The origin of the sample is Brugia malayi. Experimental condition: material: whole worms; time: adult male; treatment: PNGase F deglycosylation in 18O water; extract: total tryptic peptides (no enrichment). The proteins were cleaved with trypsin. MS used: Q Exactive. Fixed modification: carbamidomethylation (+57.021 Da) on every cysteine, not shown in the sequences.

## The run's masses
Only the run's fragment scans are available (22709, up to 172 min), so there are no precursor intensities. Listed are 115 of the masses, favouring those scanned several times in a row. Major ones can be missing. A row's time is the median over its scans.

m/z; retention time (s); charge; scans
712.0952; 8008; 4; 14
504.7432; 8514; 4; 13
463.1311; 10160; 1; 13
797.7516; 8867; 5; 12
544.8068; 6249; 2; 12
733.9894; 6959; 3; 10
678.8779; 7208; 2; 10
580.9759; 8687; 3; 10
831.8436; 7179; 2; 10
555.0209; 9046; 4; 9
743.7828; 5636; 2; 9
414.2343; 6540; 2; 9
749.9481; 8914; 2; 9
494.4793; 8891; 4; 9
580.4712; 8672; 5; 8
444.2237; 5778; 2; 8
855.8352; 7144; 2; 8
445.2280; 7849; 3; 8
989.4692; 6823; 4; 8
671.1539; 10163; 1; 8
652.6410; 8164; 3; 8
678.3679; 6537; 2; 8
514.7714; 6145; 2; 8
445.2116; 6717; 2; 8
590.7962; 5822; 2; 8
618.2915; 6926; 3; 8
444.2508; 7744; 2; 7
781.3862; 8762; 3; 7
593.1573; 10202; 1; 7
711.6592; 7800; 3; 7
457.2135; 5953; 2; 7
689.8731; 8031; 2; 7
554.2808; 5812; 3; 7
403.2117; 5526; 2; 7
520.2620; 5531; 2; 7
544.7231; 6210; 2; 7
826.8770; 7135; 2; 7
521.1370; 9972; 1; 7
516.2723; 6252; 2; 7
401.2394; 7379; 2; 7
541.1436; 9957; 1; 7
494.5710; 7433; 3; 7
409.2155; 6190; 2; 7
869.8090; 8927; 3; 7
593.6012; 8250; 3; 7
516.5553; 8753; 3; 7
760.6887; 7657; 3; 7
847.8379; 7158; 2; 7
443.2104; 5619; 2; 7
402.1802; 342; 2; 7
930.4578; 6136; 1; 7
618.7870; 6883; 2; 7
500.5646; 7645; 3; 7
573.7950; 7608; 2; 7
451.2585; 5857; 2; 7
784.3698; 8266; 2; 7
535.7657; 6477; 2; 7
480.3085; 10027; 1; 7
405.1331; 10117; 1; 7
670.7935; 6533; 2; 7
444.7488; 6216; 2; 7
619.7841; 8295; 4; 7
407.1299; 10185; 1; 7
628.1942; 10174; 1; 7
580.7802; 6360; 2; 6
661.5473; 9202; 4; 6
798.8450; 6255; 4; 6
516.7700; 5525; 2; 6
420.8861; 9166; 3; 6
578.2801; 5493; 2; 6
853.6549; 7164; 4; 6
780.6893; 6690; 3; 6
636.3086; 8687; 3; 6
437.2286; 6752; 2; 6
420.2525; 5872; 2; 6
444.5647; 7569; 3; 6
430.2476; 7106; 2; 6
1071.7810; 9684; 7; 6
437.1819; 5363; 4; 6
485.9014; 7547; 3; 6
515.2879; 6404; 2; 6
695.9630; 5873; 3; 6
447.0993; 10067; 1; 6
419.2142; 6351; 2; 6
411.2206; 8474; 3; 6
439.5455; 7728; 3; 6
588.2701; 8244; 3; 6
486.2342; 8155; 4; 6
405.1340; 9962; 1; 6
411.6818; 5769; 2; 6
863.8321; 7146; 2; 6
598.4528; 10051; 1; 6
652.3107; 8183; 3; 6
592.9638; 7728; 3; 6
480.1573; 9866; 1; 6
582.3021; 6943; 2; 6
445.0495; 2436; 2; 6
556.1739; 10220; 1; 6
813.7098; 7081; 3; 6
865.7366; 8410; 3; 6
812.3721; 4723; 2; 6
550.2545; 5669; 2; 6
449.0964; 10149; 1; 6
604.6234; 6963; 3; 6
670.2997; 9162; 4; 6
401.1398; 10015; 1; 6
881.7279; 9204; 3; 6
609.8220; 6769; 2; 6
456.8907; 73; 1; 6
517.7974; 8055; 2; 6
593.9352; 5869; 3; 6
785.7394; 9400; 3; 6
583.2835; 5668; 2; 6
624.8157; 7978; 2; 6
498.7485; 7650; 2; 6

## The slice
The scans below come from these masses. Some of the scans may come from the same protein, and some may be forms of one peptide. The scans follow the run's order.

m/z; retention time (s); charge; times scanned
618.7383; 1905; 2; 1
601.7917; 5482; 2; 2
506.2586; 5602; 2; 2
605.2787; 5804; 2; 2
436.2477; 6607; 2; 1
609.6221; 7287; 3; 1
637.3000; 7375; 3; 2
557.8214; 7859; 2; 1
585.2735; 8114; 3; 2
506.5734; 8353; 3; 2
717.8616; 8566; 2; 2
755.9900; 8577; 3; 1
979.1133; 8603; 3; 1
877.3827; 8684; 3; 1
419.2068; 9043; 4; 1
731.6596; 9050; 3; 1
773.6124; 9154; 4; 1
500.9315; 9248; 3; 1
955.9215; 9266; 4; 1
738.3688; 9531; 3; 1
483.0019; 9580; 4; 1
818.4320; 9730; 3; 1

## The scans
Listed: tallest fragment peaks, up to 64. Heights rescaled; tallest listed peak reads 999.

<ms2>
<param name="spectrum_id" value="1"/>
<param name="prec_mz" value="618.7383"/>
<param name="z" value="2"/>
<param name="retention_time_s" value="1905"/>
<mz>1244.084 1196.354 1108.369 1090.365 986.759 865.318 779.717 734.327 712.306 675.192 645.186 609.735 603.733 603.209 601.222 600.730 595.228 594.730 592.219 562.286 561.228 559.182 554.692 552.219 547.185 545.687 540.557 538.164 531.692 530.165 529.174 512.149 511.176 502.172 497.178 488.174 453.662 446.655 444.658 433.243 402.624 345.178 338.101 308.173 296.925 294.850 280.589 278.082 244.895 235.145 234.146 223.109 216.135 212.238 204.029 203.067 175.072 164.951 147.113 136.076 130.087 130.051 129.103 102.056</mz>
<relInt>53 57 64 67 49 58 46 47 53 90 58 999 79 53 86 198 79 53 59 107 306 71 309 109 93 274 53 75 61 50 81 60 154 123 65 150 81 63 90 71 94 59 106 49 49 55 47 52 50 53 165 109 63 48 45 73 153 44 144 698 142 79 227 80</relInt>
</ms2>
Match: unassigned

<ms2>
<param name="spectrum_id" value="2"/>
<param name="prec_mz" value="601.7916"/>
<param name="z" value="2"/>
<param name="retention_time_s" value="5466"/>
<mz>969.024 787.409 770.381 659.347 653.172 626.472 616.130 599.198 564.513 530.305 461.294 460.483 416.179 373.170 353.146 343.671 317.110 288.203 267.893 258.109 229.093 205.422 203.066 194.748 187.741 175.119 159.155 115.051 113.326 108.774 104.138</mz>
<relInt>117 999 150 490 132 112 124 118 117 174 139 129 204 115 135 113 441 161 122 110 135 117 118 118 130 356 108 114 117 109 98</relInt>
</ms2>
Match: SDNVQENQIR [0.99]
Protein: Calcium-transporting ATPase (Bma-mca-3, A0A912GVM8)
Assignments:
ion	m/z
y1	175.119
b2	203.066
int QE	258.109
y2	288.203
b3	317.110
b4	416.179
y4	530.305
y5	659.347
y6-NH3	770.381
y6	787.409

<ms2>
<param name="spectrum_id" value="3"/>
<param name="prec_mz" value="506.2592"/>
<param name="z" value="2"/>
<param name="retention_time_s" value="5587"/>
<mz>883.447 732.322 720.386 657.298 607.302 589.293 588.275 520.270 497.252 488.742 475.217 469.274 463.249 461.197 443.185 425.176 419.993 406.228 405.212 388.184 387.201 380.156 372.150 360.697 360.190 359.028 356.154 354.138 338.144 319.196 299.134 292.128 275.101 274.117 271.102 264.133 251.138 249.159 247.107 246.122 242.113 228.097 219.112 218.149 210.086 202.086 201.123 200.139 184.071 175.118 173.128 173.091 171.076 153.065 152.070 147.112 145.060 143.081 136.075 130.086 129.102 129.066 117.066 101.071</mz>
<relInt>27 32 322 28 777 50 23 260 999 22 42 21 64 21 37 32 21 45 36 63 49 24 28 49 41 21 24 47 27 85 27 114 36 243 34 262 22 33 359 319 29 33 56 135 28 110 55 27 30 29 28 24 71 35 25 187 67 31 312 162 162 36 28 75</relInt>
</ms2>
Match: QYISGGSTAK [0.99]
Protein: BMA-TTR-51 (bma-ttr-51, A0A0K0JFV0)
Assignments:
ion	m/z
a1	101.071
int SG-CO	117.066
y1-H2O	129.102
y1-NH3	130.086
immonium Y	136.075
int SG	145.060
y1	147.112
int TA	173.091
y2-H2O	200.139
y2-NH3	201.123
y2	218.149
a2	264.133
b2-H2O	274.117
b2-NH3	275.101
b2	292.128
y3	319.196
y8++	360.697
b3-H2O	387.201
b3-NH3	388.184
b3	405.212
y4	406.228
y5	463.249
b4-NH3	475.217
parent-H2O++	497.252
y6	520.270
b6-H2O	588.275
y7-H2O	589.293
y7	607.302
y8	720.386
y9	883.447

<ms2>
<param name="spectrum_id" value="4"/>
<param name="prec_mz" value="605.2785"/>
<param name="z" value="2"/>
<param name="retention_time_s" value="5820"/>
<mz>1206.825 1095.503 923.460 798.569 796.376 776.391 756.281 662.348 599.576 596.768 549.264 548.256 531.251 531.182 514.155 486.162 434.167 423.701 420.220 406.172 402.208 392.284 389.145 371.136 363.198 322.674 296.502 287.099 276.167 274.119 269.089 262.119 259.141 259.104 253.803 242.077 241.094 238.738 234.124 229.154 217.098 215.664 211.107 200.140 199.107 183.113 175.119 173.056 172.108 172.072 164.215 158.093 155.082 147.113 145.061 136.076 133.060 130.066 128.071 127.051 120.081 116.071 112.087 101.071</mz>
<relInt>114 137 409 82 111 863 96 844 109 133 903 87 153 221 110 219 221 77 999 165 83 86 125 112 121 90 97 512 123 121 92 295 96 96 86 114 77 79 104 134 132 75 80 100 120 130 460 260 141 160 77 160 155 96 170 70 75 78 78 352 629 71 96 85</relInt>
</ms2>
Match: NGN(deam)FNLEGSTR [0.50]; N(deam)GNFNLEGSTR [0.50]
These differ only in where the modification sits.
Protein: BMA-TTR-51 (bma-ttr-51, A0A0K0JFV0)
Assignments under the best match:
ion	m/z
immonium R-NH3	112.087
immonium F	120.081
int GS-H2O	127.051
int GS	145.061
y1-NH3	158.093
b2	172.072
int GN(deam)	173.056
y1	175.119
int FN-CO	234.124
a3	259.104
y2-NH3	259.141
int FN	262.119
b3-H2O	269.089
y2	276.167
b3	287.099
y6-H2O++	322.674
y3	363.198
y4-H2O	402.208
a4	406.172
y4	420.220
b4	434.167
b5-NH3	531.182
y5-H2O	531.251
y10++	548.256
y5	549.264
parent-NH3++	596.768
y6	662.348
y7	776.391
y8	923.460
y10	1095.503

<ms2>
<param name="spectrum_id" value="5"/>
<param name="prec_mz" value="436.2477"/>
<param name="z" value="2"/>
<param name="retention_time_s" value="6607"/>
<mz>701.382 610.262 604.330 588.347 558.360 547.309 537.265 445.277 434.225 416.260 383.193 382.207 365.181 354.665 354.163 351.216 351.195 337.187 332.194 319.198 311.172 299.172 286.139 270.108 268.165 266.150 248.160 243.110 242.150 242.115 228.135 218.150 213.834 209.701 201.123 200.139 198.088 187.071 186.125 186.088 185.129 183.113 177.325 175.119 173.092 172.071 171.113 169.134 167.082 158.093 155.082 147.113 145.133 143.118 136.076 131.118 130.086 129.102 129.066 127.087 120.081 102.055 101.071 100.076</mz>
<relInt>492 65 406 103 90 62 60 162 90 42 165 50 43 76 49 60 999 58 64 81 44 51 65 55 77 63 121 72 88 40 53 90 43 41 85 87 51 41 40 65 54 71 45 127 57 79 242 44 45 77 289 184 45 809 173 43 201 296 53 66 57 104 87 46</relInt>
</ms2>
Match: AVPGLDATK [0.99]
Protein: BMA-PPM-1 (bma-ppm-1.a, A0A1U7F423)
Assignments:
ion	m/z
int PG-CO	127.087
y1-H2O	129.102
y1-NH3	130.086
a2	143.118
y1	147.113
int PG	155.082
b2	171.113
int AT	173.092
int DA	187.071
y2	248.160
b3	268.165
int GLD	286.139
y3	319.198
y7++	351.195
int PGLD	383.193
y4	434.225
y5	547.309
y6	604.330
y7	701.382

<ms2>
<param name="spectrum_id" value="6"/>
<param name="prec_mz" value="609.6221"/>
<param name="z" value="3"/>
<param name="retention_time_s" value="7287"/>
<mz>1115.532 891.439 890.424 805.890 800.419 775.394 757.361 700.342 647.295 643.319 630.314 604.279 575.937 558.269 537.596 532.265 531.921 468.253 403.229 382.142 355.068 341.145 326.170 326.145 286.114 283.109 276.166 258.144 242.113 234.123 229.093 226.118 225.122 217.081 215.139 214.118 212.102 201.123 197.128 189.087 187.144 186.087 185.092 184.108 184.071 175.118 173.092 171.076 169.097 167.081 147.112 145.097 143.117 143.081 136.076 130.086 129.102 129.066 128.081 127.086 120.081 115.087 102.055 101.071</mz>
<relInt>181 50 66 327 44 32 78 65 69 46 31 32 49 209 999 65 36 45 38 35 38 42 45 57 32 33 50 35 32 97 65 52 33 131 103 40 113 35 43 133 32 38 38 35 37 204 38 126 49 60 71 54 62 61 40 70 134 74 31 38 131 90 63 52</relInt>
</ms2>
Match: TDPNNGLPQDKDELDR [0.99]
Protein: Calcium-transporting ATPase (Bma-mca-3, A0A912GVM8)
Assignments:
ion	m/z
immonium Q	101.071
immonium E	102.055
y1	175.118
a2	189.087
b2	217.081
int NNG	286.114
int PNN	326.145
int PQD	341.145
y3	403.229
y4	532.265
y14+++	537.596
y9++	558.269
y15+++	575.937
y11++	643.319
y5	647.295
y12++	700.342
y13++	757.361
y6	775.394
y14++	805.890
y7	890.424
y9	1115.532

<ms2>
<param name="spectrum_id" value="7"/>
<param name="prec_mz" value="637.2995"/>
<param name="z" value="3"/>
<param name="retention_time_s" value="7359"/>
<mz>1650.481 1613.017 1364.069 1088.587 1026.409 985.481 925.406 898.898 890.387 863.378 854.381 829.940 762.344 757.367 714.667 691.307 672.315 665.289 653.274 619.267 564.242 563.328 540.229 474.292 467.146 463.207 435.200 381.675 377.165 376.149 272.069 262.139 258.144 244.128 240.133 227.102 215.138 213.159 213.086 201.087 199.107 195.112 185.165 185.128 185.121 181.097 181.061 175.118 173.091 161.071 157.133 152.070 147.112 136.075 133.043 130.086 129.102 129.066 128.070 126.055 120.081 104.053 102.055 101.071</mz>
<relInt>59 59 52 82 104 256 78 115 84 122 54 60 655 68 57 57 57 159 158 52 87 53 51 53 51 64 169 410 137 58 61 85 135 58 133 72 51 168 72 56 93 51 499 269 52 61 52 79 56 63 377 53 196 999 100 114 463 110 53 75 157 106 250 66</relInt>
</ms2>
Match: IAEEKGEVEYPTECQK [0.99]
Protein: UV excision repair protein RAD23 (bma-rad-23, A0A0K0JSB7)
Assignments:
ion	m/z
immonium Q	101.071
immonium E	102.055
y1-H2O	129.102
y1-NH3	130.086
immonium C(cam)	133.043
immonium Y	136.075
y1	147.112
a2	157.133
int AE-CO	173.091
int PT-H2O	181.097
b2	185.128
int PT	199.107
int AE	201.087
y2-NH3	258.144
y6++	381.675
y3	435.200
y7++	463.207
y4	564.242
y5	665.289
b7	757.367
y6	762.344
y14-H2O++	854.381
y14++	863.378
y15-NH3++	890.387
y15++	898.898
y7	925.406
b9	985.481

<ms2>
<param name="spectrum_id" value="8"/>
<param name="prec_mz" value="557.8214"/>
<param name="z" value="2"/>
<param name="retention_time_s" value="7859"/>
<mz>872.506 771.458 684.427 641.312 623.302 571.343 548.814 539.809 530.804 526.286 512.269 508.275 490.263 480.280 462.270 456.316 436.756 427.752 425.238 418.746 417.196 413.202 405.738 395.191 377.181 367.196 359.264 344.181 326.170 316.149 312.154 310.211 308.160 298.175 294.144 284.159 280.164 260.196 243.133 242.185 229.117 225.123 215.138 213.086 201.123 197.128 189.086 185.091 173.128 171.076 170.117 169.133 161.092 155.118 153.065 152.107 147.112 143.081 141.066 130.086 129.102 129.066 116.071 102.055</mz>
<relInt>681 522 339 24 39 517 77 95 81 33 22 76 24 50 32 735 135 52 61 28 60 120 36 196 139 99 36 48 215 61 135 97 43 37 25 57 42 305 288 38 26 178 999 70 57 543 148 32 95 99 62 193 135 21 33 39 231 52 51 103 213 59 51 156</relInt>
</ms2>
Match: ELTSIDPVLK [0.99]
Protein: BMA-TTR-51 (bma-ttr-51, A0A0K0JFV0)
Assignments:
ion	m/z
a1	102.055
y1-H2O	129.102
y1-NH3	130.086
y1	147.112
int TS-CO	161.092
int PV-CO	169.133
int TS-H2O	171.076
int SI-CO	173.128
int DP-CO	185.091
int TS	189.086
int PV	197.128
int SI	201.123
int DP	213.086
a2	215.138
b2-H2O	225.123
int ID	229.117
y2-H2O	242.185
b2	243.133
y2	260.196
int PVL	310.211
int DPV	312.154
int SID	316.149
b3-H2O	326.170
b3	344.181
y3	359.264
b4-H2O	413.202
int TSID	417.196
int IDPV	425.238
y8-H2O++	427.752
y8++	436.756
y4	456.316
b5-H2O	526.286
parent-H2O++	548.814
y5	571.343
b6-H2O	641.312
y6	684.427
y7	771.458
y8	872.506

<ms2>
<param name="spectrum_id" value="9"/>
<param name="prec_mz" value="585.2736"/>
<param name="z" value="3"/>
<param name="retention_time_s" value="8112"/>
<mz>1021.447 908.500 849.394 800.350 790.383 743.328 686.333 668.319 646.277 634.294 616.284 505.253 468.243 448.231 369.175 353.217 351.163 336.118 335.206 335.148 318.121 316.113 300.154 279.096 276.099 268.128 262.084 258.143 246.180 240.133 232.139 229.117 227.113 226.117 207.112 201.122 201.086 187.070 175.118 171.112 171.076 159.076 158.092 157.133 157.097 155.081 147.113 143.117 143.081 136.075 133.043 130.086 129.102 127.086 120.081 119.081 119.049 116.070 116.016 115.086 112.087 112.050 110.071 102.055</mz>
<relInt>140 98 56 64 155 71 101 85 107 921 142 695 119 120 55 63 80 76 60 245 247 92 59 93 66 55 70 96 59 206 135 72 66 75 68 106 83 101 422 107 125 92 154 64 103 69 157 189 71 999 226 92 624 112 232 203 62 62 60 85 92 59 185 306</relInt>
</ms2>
Match: EKLDAEYDGVEGLCR [0.99]
Protein: Calcium-transporting ATPase (Bma-mca-3, A0A912GVM8)
Assignments:
ion	m/z
a1	102.055
immonium R-NH3	112.087
int GV-CO	129.102
immonium C(cam)	133.043
immonium Y	136.075
int GL-CO	143.117
int GV	157.097
y1-NH3	158.092
int DA-CO	159.076
int GL	171.112
y1	175.118
int DA	187.070
int AE	201.086
int LD-CO	201.122
int LD	229.117
b2-H2O	240.133
b2	258.143
int YD	279.096
int LDA	300.154
int DAE	316.113
y2-NH3	318.121
y2	335.148
int YDG	336.118
b3-H2O	353.217
y3	448.231
b4-H2O	468.243
y4	505.253
y5-H2O	616.284
y5	634.294
b6-H2O	668.319
b6	686.333
y7	790.383
b7	849.394
b9	1021.447

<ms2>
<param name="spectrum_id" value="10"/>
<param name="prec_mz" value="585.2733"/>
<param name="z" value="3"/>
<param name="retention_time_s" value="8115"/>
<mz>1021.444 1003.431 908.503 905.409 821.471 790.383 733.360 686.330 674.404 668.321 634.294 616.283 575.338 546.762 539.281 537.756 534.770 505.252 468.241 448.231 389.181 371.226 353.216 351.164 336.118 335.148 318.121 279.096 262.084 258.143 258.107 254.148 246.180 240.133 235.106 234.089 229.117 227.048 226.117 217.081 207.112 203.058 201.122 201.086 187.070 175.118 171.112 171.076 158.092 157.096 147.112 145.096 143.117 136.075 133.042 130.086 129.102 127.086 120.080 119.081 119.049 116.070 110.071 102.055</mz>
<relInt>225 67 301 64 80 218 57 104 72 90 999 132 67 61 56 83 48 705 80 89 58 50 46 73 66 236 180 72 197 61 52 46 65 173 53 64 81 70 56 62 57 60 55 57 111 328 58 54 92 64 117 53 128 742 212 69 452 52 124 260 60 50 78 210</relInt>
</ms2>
The same precursor as scan 9 and at about the same time. Recurring here: that scan's b6, b9, y1, y2, y3, y4, y5 and y7.
Match: EKLDAEYDGVEGLCR [0.99]
Protein: Calcium-transporting ATPase (Bma-mca-3, A0A912GVM8)
Assignments:
ion	m/z
a1	102.055
int GV-CO	129.102
immonium C(cam)	133.042
immonium Y	136.075
int GL-CO	143.117
int GV	157.096
y1-NH3	158.092
int GL	171.112
y1	175.118
int DA	187.070
int AE	201.086
int LD-CO	201.122
int LD	229.117
b2-H2O	240.133
b2	258.143
int YD	279.096
y2-NH3	318.121
y2	335.148
int YDG	336.118
b3-H2O	353.216
b3	371.226
y3	448.231
b4-H2O	468.241
y4	505.252
b5-H2O	539.281
y5-H2O	616.283
y5	634.294
b6-H2O	668.321
b6	686.330
y6	733.360
y7	790.383
y8	905.409
b9-H2O	1003.431
b9	1021.444
Likely co-fragmented peptide: TCSFVSEIVK (2+), giving y1 147.112, y2 246.180, b2 262.084, y5 575.338, y6 674.404, y7 821.471, y8 908.503

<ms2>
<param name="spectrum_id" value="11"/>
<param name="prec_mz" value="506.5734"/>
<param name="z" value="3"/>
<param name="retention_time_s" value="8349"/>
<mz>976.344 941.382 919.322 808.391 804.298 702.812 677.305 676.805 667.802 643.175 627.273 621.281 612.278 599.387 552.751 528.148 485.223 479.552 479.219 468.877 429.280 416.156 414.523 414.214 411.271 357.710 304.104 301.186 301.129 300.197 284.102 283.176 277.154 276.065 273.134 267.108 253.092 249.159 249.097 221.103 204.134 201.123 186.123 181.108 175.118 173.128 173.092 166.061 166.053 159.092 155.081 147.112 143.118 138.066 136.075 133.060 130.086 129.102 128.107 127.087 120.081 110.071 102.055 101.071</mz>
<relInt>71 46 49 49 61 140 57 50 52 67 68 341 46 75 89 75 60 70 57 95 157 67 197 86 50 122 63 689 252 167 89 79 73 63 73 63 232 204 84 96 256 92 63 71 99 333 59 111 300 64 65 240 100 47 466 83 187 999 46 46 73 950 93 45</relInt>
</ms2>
Match: IYHDCDDGIKPGK [0.99]
Protein: BMA-TTR-51 (bma-ttr-51, A0A0K0JFV0)
Assignments:
ion	m/z
immonium H	110.071
int PG-CO	127.087
y1-H2O	129.102
y1-NH3	130.086
immonium Y	136.075
y1	147.112
int PG	155.081
y2-H2O	186.123
y2	204.134
a2	249.159
int HD	253.092
int YH-CO	273.134
int DC	276.065
b2	277.154
y3-H2O	283.176
y6++	300.197
int YH	301.129
y3	301.186
y7++	357.710
y4-H2O	411.271
b3	414.214
y11+++	414.523
int YHD	416.156
y4	429.280
y12+++	468.877
int HDCD	528.148
y10++	552.751
y6	599.387
y11-H2O++	612.278
y11++	621.281
y12++	702.812
b6	804.298
b7	919.322
b8	976.344

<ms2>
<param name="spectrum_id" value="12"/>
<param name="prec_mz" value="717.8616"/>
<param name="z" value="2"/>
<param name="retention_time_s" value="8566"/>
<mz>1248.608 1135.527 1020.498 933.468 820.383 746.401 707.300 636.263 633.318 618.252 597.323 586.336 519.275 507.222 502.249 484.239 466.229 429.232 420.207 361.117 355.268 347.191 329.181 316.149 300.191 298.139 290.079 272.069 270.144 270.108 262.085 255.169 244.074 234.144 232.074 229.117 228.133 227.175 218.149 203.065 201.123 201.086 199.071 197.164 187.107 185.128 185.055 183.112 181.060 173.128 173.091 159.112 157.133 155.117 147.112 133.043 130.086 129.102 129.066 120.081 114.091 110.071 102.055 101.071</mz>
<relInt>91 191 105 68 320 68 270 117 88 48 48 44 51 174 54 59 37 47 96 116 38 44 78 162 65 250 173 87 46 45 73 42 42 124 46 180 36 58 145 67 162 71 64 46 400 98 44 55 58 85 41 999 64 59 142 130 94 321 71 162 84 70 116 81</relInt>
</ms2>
Match: SVIDSILAECEAK [0.99]
Protein: BMA-PPM-1 (bma-ppm-1.a, A0A1U7F423)
Assignments:
ion	m/z
immonium E	102.055
y1-H2O	129.102
y1-NH3	130.086
immonium C(cam)	133.043
y1	147.112
int LA-CO	157.133
a2	159.112
int AE-CO	173.091
int DS-H2O	185.055
int LA	185.128
b2	187.107
int AE	201.086
y2-NH3	201.123
int DS	203.065
y2	218.149
int IL	227.175
int ID	229.117
int EC-CO	262.085
int EC-H2O	272.069
int EC	290.079
int IDS-H2O	298.139
b3	300.191
int IDS	316.149
y3-H2O	329.181
y3	347.191
int AEC	361.117
int IDSI	429.232
b5-H2O	484.239
b5	502.249
y4	507.222
b6-H2O	597.323
y5-H2O	618.252
y5	636.263
y6	707.300
y7	820.383
y8	933.468
y9	1020.498
y10	1135.527
y11	1248.608

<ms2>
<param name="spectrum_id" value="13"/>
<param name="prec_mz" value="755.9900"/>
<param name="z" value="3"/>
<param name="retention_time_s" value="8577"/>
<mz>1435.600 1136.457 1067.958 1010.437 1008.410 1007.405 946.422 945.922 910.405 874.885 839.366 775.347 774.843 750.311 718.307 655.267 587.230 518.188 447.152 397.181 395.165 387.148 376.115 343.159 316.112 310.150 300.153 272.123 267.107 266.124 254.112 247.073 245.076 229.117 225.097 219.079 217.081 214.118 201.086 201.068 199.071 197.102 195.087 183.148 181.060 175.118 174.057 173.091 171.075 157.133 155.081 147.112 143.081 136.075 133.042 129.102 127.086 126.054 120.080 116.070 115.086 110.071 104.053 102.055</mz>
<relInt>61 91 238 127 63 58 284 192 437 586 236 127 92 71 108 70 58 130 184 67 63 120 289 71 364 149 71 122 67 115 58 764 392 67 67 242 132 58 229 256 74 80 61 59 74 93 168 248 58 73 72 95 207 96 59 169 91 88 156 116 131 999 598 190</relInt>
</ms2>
Match: MDEAAAELDALEHQSEESHGP [0.99]
Protein: UV excision repair protein RAD23 (bma-rad-23, A0A0K0JSB7)
Assignments:
ion	m/z
immonium E	102.055
immonium M	104.053
immonium H	110.071
int AA-CO	115.086
y1	116.070
int AA	143.081
y2-H2O	155.081
y2	173.091
int HG	195.087
int SH-CO	197.102
int SE-H2O	199.071
int EA	201.086
int AAA	214.118
int SE	217.081
a2	219.079
int SH	225.097
int LD	229.117
int DE	245.076
b2	247.073
int EAA-H2O	254.112
int HQ	266.124
int EH	267.107
int EAA	272.123
int LDA	300.153
y3	310.150
int DEA	316.112
int EAAA	343.159
b3	376.115
int DEAA	387.148
int EHQ	395.165
y4	397.181
b4	447.152
b5	518.188
y6	655.267
y13++	718.307
parent-NH3+++	750.311
y14++	774.843
y14++ isotope	775.347
y15++	839.366
y16++	874.885
y17++	910.405
y18++	945.922
y18++ isotope	946.422
y9	1007.405
y9 isotope	1008.410
y19++	1010.437
y20++	1067.958
y10	1136.457
y13	1435.600

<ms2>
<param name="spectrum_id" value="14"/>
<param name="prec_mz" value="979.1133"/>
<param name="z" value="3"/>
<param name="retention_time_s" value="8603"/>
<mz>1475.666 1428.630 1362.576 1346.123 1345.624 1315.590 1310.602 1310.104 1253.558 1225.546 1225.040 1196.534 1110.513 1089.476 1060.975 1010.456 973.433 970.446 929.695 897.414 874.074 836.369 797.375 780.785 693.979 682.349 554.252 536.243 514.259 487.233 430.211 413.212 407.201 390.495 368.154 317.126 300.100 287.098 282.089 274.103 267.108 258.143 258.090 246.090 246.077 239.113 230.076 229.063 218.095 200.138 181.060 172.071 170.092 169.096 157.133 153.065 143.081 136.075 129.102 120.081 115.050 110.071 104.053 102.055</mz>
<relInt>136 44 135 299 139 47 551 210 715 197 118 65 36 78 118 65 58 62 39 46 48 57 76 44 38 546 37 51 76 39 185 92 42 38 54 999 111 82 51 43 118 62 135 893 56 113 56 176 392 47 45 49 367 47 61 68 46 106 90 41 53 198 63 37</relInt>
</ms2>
Match: NMAIGGGDVTSTENILSGEYEDPATHEK [0.99]
Protein: Calcium-transporting ATPase (Bma-mca-3, A0A912GVM8)
Assignments:
ion	m/z
immonium E	102.055
immonium M	104.053
immonium H	110.071
int GG	115.050
y1-H2O	129.102
immonium Y	136.075
int PA	169.096
int GGG	172.071
a2	218.095
b2-NH3	229.063
int GGD	230.076
int TH	239.113
b2	246.090
y2-H2O	258.143
int HE	267.108
int SGE	274.103
int GGGD	287.098
b3-NH3	300.100
b3	317.126
int THE	368.154
int PATH	407.201
y3	413.212
b4	430.211
b5	487.233
y4	514.259
y9-H2O++	536.243
y6	682.349
y7	797.375
y26+++	897.414
parent-NH3+++	973.433
y18++	1010.456
y19++	1060.975
y9	1089.476
y20++	1110.513
y22++	1196.534
y23++	1225.040
y23++ isotope	1225.546
y24++	1253.558
y25++	1310.104
y25++ isotope	1310.602
y26++	1345.624
y26++ isotope	1346.123
y12	1362.576
y13	1475.666

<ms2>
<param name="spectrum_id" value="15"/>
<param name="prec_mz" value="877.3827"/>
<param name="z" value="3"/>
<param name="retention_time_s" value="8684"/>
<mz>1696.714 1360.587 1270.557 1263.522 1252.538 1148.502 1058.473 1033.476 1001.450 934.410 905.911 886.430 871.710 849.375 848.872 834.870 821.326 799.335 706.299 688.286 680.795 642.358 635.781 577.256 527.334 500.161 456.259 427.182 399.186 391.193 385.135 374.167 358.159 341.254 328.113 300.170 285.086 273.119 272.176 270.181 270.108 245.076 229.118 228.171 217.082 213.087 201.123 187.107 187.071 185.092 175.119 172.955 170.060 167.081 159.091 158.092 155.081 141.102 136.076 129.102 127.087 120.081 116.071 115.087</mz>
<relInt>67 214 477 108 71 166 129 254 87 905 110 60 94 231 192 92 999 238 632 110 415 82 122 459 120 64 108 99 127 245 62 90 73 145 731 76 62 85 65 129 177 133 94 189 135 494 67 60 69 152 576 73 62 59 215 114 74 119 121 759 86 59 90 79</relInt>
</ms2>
Match: VKLWDEDDGPDPDDVLDEGETDR [0.99]
Protein: BMA-TTR-51 (bma-ttr-51, A0A0K0JFV0)
Assignments:
ion	m/z
int GP-CO	127.087
int GP	155.081
y1-NH3	158.092
immonium W	159.091
y1	175.119
int PD-CO	185.092
int EG	187.071
int LD-CO	201.123
int PD	213.087
int TD	217.082
b2	228.171
int LD	229.118
int DE	245.076
int DGP	270.108
int LW-CO	272.176
y2-NH3	273.119
int LW	300.170
int DPD	328.113
b3	341.254
int LDE	358.159
y3-NH3	374.167
int DDGP	385.135
y3	391.193
int PDDV	427.182
b4	527.334
y5	577.256
b11++	635.781
b5	642.358
y12++	680.795
y6-H2O	688.286
y6	706.299
b14++	799.335
y7	821.326
b15++	848.872
b15++ isotope	849.375
parent-NH3+++	871.710
b7	886.430
y8	934.410
b8	1001.450
y9	1033.476
b9	1058.473
y10	1148.502
b11-H2O	1252.538
y11	1263.522
b11	1270.557
y12	1360.587

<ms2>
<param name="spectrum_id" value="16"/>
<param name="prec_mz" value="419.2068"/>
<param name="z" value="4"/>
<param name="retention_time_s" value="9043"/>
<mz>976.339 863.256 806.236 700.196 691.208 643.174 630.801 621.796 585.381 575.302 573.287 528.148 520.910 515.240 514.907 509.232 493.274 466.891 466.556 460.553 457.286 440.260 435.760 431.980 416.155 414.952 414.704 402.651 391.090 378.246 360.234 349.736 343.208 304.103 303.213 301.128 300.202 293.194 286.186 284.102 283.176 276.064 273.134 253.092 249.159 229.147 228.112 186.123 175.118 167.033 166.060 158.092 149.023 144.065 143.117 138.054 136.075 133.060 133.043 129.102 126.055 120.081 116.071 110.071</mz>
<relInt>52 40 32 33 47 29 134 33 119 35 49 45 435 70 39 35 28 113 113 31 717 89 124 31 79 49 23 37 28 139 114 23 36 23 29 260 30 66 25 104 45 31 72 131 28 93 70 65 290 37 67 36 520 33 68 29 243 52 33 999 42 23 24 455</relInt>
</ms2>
Against scan 11, the neutral mass is about 156.10 Da heavier. Shared peaks include that scan's b8. Moved by the same mass, divided by the ion's charge: that scan's y1 to 303.213 (y2 here), y2 to 360.234 (y3 here), y3 to 457.286 (y4 here), y4 to 585.381 (y5 here), y6++ to 378.246 (y7++ here).
Match: IYHDCDDGIKPGKR [0.99]
Protein: BMA-TTR-51 (bma-ttr-51, A0A0K0JFV0)
Assignments:
ion	m/z
immonium H	110.071
immonium C(cam)	133.043
immonium Y	136.075
y1-NH3	158.092
y1	175.118
int GK	186.123
y4++	229.147
a2	249.159
int HD	253.092
int YH-CO	273.134
int DC	276.064
int KPG	283.176
y2-NH3	286.186
y5++	293.194
int YH	301.128
y2	303.213
y3-NH3	343.208
y6++	349.736
y3	360.234
y7++	378.246
int DCD	391.090
b6++	402.651
parent-H2O++++	414.704
parent-NH3++++	414.952
int YHD	416.155
y8++	435.760
y4-NH3	440.260
y4	457.286
y12+++	466.556
y12+++ isotope	466.891
y9++	493.274
y13+++	520.910
int HDCD	528.148
y10++	573.287
y5	585.381
y11-H2O++	621.796
y11++	630.801
b8	976.339

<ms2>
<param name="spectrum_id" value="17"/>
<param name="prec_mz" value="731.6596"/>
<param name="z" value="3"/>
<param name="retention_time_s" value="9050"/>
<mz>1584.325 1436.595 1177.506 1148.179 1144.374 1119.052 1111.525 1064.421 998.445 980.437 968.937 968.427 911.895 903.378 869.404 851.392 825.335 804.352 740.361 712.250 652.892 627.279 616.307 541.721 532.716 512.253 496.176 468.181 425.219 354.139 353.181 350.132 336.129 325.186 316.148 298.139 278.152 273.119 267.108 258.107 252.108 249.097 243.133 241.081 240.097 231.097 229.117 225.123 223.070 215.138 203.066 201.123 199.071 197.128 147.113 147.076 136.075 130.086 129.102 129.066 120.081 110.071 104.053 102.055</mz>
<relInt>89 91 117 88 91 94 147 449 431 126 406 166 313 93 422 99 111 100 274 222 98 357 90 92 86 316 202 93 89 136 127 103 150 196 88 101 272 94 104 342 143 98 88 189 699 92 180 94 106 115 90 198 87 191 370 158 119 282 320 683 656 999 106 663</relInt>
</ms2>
Match: EQISEHNEDLEELDSFMK [0.99]
Protein: Mitochondrial proton/calcium exchanger protein (bma-letm-1, A0A0H5S117)
Assignments:
ion	m/z
a1	102.055
immonium M	104.053
immonium H	110.071
immonium F	120.081
y1-H2O	129.102
y1-NH3	130.086
y1	147.113
int IS	201.123
int DS	203.066
int LE-CO	215.138
int LE-H2O	225.123
int DL	229.117
b2-H2O	240.097
b2-NH3	241.081
int LE	243.133
int EH-H2O	249.097
int HN	252.108
b2	258.107
int EH	267.108
y2	278.152
int LDS-H2O	298.139
int LDS	316.148
int SEH-H2O	336.129
int DSF	350.132
b3-H2O	353.181
int SEH	354.139
y3	425.219
int SEHN	468.181
int HNED	496.176
y4	512.253
b9-H2O++	532.716
b9++	541.721
y5	627.279
y6	740.361
y7-H2O	851.392
y7	869.404
y15-NH3++	903.378
y15++	911.895
y16++	968.427
y8-H2O	980.437
y8	998.445
b9-H2O	1064.421
y9	1111.525
b10-H2O	1177.506

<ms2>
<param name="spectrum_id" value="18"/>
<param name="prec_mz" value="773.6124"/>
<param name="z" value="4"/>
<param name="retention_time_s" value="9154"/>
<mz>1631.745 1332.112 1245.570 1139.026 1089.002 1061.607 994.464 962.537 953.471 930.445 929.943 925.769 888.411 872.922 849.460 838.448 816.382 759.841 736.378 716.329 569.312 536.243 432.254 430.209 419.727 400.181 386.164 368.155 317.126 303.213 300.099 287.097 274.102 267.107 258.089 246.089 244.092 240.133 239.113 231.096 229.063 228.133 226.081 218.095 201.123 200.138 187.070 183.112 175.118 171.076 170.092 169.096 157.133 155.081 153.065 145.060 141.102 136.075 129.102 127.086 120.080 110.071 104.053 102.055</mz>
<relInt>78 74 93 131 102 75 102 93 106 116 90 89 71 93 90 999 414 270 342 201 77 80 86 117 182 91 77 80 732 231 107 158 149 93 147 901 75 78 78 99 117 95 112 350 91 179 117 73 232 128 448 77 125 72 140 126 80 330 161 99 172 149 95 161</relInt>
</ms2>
Against scan 14, this peptide measures about 156.10 Da heavier. Shared peaks include scan 14's b2, b3 and b4. Shifted by that mass: scan 14's y3 to 569.312 (y4 here), y6 to 838.448 (y7 here), y7 to 953.471 (y8 here), y9 to 1245.570 (y10 here), y13 to 1631.745 (y14 here).
Match: NMAIGGGDVTSTENILSGEYEDPATHEKR [0.99]
Protein: Calcium-transporting ATPase (Bma-mca-3, A0A912GVM8)
Assignments:
ion	m/z
immonium E	102.055
immonium M	104.053
immonium H	110.071
immonium Y	136.075
int PA-CO	141.102
int SG	145.060
int PA	169.096
y1	175.118
int VT-H2O	183.112
int GE	187.070
int NI-CO	200.138
int VT	201.123
a2	218.095
int EN-H2O	226.081
int NI	228.133
b2-NH3	229.063
int TE	231.096
int TH	239.113
int EN	244.092
b2	246.089
int HE	267.107
int SGE	274.102
int GGGD	287.097
b3-NH3	300.099
y2	303.213
b3	317.126
int THE	368.155
y7++	419.727
b4	430.209
y3	432.254
int PATHE	536.243
y4	569.312
y12++	716.329
y13++	759.841
y14++	816.382
y7	838.448
y15++	872.922
y26+++	925.769
y16++	929.943
y16++ isotope	930.445
y8	953.471
y17++	994.464
y20++	1139.026
y10	1245.570
y14	1631.745

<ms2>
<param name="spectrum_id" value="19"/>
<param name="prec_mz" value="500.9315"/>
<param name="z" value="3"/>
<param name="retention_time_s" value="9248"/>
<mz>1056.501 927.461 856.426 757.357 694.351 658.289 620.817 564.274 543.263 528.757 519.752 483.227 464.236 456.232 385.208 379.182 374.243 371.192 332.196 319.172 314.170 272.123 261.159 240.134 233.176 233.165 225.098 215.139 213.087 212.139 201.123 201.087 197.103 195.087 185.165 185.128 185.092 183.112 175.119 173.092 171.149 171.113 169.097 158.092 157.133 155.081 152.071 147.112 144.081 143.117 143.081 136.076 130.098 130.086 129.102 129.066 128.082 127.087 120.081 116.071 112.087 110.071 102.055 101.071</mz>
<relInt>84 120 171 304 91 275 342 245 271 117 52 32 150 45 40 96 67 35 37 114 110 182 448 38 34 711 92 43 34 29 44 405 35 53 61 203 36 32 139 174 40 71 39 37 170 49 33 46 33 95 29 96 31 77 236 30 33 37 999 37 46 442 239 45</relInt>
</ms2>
Match: LFLAEAVVDSHGSR [0.99]
Protein: Eukaryotic translation initiation factor 3 subunit H (Bm1_50170, A8QCY3)
Assignments:
ion	m/z
immonium E	102.055
immonium H	110.071
immonium R-NH3	112.087
immonium F	120.081
int AV-CO	143.117
int LA-CO	157.133
y1-NH3	158.092
int AV	171.113
int AE-CO	173.092
y1	175.119
int LA	185.128
int HG	195.087
int SH-CO	197.103
int AE	201.087
int SH	225.098
a2	233.165
b2	261.159
int AEA	272.123
int LAE	314.170
y3	319.172
int FLA	332.196
int AEAV	371.192
b3	374.243
y7++	379.182
int LAEA	385.208
y4	456.232
y9++	464.236
y10-H2O++	519.752
y10++	528.757
y5	543.263
y11++	564.274
y12++	620.817
y6	658.289
y13++	694.351
y7	757.357
y8	856.426
y9	927.461
y10	1056.501

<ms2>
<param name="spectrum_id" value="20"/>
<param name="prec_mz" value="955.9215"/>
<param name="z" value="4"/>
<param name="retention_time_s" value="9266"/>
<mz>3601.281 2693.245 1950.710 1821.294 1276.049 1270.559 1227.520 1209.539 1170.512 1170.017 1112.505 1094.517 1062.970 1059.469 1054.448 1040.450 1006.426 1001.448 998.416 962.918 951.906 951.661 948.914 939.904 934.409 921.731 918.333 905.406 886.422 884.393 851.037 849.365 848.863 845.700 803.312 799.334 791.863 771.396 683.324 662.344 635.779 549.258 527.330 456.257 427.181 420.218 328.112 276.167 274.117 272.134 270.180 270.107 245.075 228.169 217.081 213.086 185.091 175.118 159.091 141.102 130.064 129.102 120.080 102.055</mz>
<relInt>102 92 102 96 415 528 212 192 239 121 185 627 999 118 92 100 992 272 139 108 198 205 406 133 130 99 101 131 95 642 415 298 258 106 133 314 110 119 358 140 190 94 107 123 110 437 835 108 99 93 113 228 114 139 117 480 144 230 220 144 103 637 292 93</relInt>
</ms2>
Against scan 15, this peptide measures about 1190.53 Da heavier. Recurring here: that scan's b4, b7, b8, b11, b11++, b14++, b15++ and y1. Shifted by that mass, divided by the ion's charge: that scan's y12++ to 1276.049 (y23++ here).
Match: VKLWDEDDGPDPDDVLDEGETDRN(deam)GNFNLEGSTR [0.95]
Protein: BMA-TTR-51 (bma-ttr-51, A0A0K0JFV0)
Assignments:
ion	m/z
immonium E	102.055
immonium F	120.080
immonium W	159.091
y1	175.118
int PD-CO	185.091
int PD	213.086
int TD	217.081
b2	228.169
int DE	245.075
int DGP	270.107
int DR	272.134
y2	276.167
int DPD	328.112
y4	420.218
int PDDV	427.181
b4	527.330
y5	549.258
b11++	635.779
y6	662.344
y12++	683.324
b6	771.396
b14++	799.334
b15++	848.863
b15++ isotope	849.365
y23+++	851.037
y16++	884.393
b7	886.422
b16++	905.406
y25+++	921.731
y17-H2O++	939.904
y17++	948.914
parent-NH3++++	951.661
parent-NH3++++ isotope	951.906
b17++	962.918
b8	1001.448
y18++	1006.426
b9-H2O	1040.450
y19-NH3++	1054.448
y19++	1062.970
y10	1094.517
y20++	1112.505
y21++	1170.017
y21++ isotope	1170.512
y11	1209.539
y22++	1227.520
b11	1270.559
y23++	1276.049

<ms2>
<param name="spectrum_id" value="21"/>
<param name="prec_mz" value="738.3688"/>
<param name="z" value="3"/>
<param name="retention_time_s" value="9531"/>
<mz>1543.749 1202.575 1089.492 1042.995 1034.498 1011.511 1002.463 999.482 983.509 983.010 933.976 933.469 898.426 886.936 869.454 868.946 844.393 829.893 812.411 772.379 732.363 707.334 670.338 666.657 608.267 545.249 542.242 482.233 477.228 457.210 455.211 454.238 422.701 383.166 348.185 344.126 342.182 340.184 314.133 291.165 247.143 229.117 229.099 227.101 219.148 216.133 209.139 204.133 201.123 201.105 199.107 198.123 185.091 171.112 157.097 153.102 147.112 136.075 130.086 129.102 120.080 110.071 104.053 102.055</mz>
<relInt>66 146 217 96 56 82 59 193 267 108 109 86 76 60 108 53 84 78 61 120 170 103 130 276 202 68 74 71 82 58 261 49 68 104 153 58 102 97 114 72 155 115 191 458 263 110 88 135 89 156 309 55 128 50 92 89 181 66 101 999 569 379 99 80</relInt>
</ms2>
Match: KSPELDPMLLSGTHVMEGSGK [0.99]
Protein: Calcium-transporting ATPase (Bma-mca-3, A0A912GVM8)
Assignments:
ion	m/z
immonium E	102.055
immonium M	104.053
immonium H	110.071
y1-H2O	129.102
y1-NH3	130.086
y1	147.112
b3++	157.097
int SP	185.091
b2-H2O	198.123
b2-NH3	199.107
int PM-CO	201.105
int LS	201.123
y2	204.133
b2	216.133
int PE	227.101
int PM	229.099
int LD	229.117
y3	291.165
int SPE	314.133
int PEL	340.184
int PML	342.182
int DPM	344.126
y4	348.185
int SGTH	383.166
y8++	422.701
int PELD	455.211
int LDPM	457.210
y5	477.228
y11++	545.249
y6	608.267
y19+++	666.657
b6	670.338
y7	707.334
parent-H2O+++	732.363
y15++	772.379
y16++	829.893
y8	844.393
b8	898.426
y19++	999.482
y10	1002.463
b9	1011.511
y20++	1042.995
y11	1089.492
y12	1202.575
y15	1543.749

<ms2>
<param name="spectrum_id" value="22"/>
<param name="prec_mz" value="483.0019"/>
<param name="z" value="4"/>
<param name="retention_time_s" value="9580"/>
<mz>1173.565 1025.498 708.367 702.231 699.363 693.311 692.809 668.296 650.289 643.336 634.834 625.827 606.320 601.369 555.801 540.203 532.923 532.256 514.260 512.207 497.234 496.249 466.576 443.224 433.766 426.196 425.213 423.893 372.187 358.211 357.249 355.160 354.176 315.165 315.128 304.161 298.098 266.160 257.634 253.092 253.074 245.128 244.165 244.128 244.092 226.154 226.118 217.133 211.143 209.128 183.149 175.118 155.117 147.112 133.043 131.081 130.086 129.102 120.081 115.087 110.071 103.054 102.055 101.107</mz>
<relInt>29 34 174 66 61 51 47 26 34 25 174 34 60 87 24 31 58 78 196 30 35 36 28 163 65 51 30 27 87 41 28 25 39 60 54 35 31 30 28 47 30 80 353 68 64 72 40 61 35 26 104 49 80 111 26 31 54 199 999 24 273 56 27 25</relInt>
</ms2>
Match: KDQAAFGTEDHKPFLPK [0.99]
Protein: BMA-PPM-1 (bma-ppm-1.a, A0A1U7F423)
Assignments:
ion	m/z
a1	101.107
immonium E	102.055
immonium H	110.071
immonium F	120.081
y1-H2O	129.102
y1-NH3	130.086
y1	147.112
int LP-CO	183.149
int LP	211.143
int PF-CO	217.133
b2-H2O	226.118
y2-H2O	226.154
int DQ	244.092
b2	244.128
y2	244.165
int PF	245.128
int DH	253.092
b5++	257.634
int HK	266.160
int DQA	315.128
b3-H2O	354.176
b3-NH3	355.160
y3	357.249
int PFL	358.211
b3	372.187
b4-H2O	425.213
b4-NH3	426.196
y7++	433.766
b4	443.224
b5-H2O	496.249
b5-NH3	497.234
b5	514.260
y9++	555.801
y5	601.369
y10++	606.320
y11-H2O++	625.827
y11++	634.834
y12-H2O++	699.363
y12++	708.367

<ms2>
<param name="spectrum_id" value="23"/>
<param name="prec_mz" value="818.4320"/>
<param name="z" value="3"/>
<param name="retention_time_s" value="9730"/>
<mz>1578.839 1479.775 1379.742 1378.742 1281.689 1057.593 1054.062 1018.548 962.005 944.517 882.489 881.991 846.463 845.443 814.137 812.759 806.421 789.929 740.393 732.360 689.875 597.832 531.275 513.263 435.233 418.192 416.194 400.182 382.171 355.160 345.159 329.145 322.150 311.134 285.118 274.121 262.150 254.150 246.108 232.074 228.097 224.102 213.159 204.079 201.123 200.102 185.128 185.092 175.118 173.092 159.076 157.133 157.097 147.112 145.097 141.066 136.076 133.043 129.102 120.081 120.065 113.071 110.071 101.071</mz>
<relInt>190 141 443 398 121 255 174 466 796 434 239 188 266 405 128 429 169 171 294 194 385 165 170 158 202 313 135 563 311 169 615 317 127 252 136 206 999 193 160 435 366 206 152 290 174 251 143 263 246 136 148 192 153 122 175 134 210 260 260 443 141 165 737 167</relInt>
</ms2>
Match: SGTTAICAIVTPSHIVLANLGDSR [0.99]
Protein: BMA-PPM-1 (bma-ppm-1.a, A0A1U7F423)
Assignments:
ion	m/z
immonium H	110.071
immonium C(cam)	133.043
int GT-H2O	141.066
int TA-CO	145.097
int PS-CO	157.097
int AI-CO	157.133
int GT	159.076
int TA	173.092
y1	175.118
int PS	185.092
int AI	185.128
int VT	201.123
int CA-CO	204.079
int IV	213.159
b3-H2O	228.097
int CA	232.074
b3	246.108
y2	262.150
int IC	274.121
int PSH	322.150
b4-H2O	329.145
int AIC	345.159
b5-H2O	400.182
y4-H2O	416.194
b5	418.192
int PSHI	435.233
b6-H2O	513.263
b6	531.275
y11++	597.832
y13++	689.875
y7	732.360
y14++	740.393
y15++	789.929
parent-NH3+++	812.759
y8	845.443
y16++	846.463
y17++	881.991
y17++ isotope	882.489
y9	944.517
y18++	962.005
y19++	1018.548
y20++	1054.062
y10	1057.593
y12	1281.689
y13	1378.742
y13 isotope	1379.742
y14	1479.775
y15	1578.839

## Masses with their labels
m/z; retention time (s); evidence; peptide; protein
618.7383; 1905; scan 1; no label; -
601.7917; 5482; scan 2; SDNVQENQIR; Bma-mca-3
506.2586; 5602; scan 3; QYISGGSTAK; bma-ttr-51
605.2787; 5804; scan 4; NGN(deam)FNLEGSTR (site uncertain); bma-ttr-51
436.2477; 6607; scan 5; AVPGLDATK; bma-ppm-1.a
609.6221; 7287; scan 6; TDPNNGLPQDKDELDR; Bma-mca-3
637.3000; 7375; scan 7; IAEEKGEVEYPTECQK; bma-rad-23
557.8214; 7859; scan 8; ELTSIDPVLK; bma-ttr-51
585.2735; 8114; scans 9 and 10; EKLDAEYDGVEGLCR; Bma-mca-3
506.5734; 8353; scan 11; IYHDCDDGIKPGK; bma-ttr-51
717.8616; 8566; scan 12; SVIDSILAECEAK; bma-ppm-1.a
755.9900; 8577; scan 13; MDEAAAELDALEHQSEESHGP; bma-rad-23
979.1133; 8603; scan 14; NMAIGGGDVTSTENILSGEYEDPATHEK; Bma-mca-3
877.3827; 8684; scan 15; VKLWDEDDGPDPDDVLDEGETDR; bma-ttr-51
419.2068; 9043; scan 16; IYHDCDDGIKPGKR; bma-ttr-51
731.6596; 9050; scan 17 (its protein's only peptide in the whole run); EQISEHNEDLEELDSFMK; bma-letm-1 (rests on one peptide)
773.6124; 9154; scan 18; NMAIGGGDVTSTENILSGEYEDPATHEKR; Bma-mca-3
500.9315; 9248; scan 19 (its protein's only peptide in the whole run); LFLAEAVVDSHGSR; Bm1_50170 (rests on one peptide)
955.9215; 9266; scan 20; VKLWDEDDGPDPDDVLDEGETDRN(deam)GNFNLEGSTR; bma-ttr-51
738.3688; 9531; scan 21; KSPELDPMLLSGTHVMEGSGK; Bma-mca-3
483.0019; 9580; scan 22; KDQAAFGTEDHKPFLPK; bma-ppm-1.a
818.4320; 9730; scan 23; SGTTAICAIVTPSHIVLANLGDSR; bma-ppm-1.a

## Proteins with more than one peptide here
- Scans 2, 6, 9, 10, 14, 18 and 21: 6 peptides of Calcium-transporting ATPase (Bma-mca-3, A0A912GVM8). These scans cover residues 10-24, 28-43, 209-229, 624-633 and 1045-1073 of its 1174 residues.
- Scans 3, 4, 8, 11, 15, 16 and 20: 7 peptides of BMA-TTR-51 (bma-ttr-51, A0A0K0JFV0). These scans cover residues 41-98 and 107-116 of its 138 residues.
- Scans 5, 12, 22 and 23: 4 peptides of BMA-PPM-1 (bma-ppm-1.a, A0A1U7F423). These scans cover residues 137-160, 166-182, 216-224 and 369-381 of its 395 residues.
- Scans 7 and 13: 2 peptides of UV excision repair protein RAD23 (bma-rad-23, A0A0K0JSB7). These scans cover residues 30-45 and 312-332 of its 332 residues.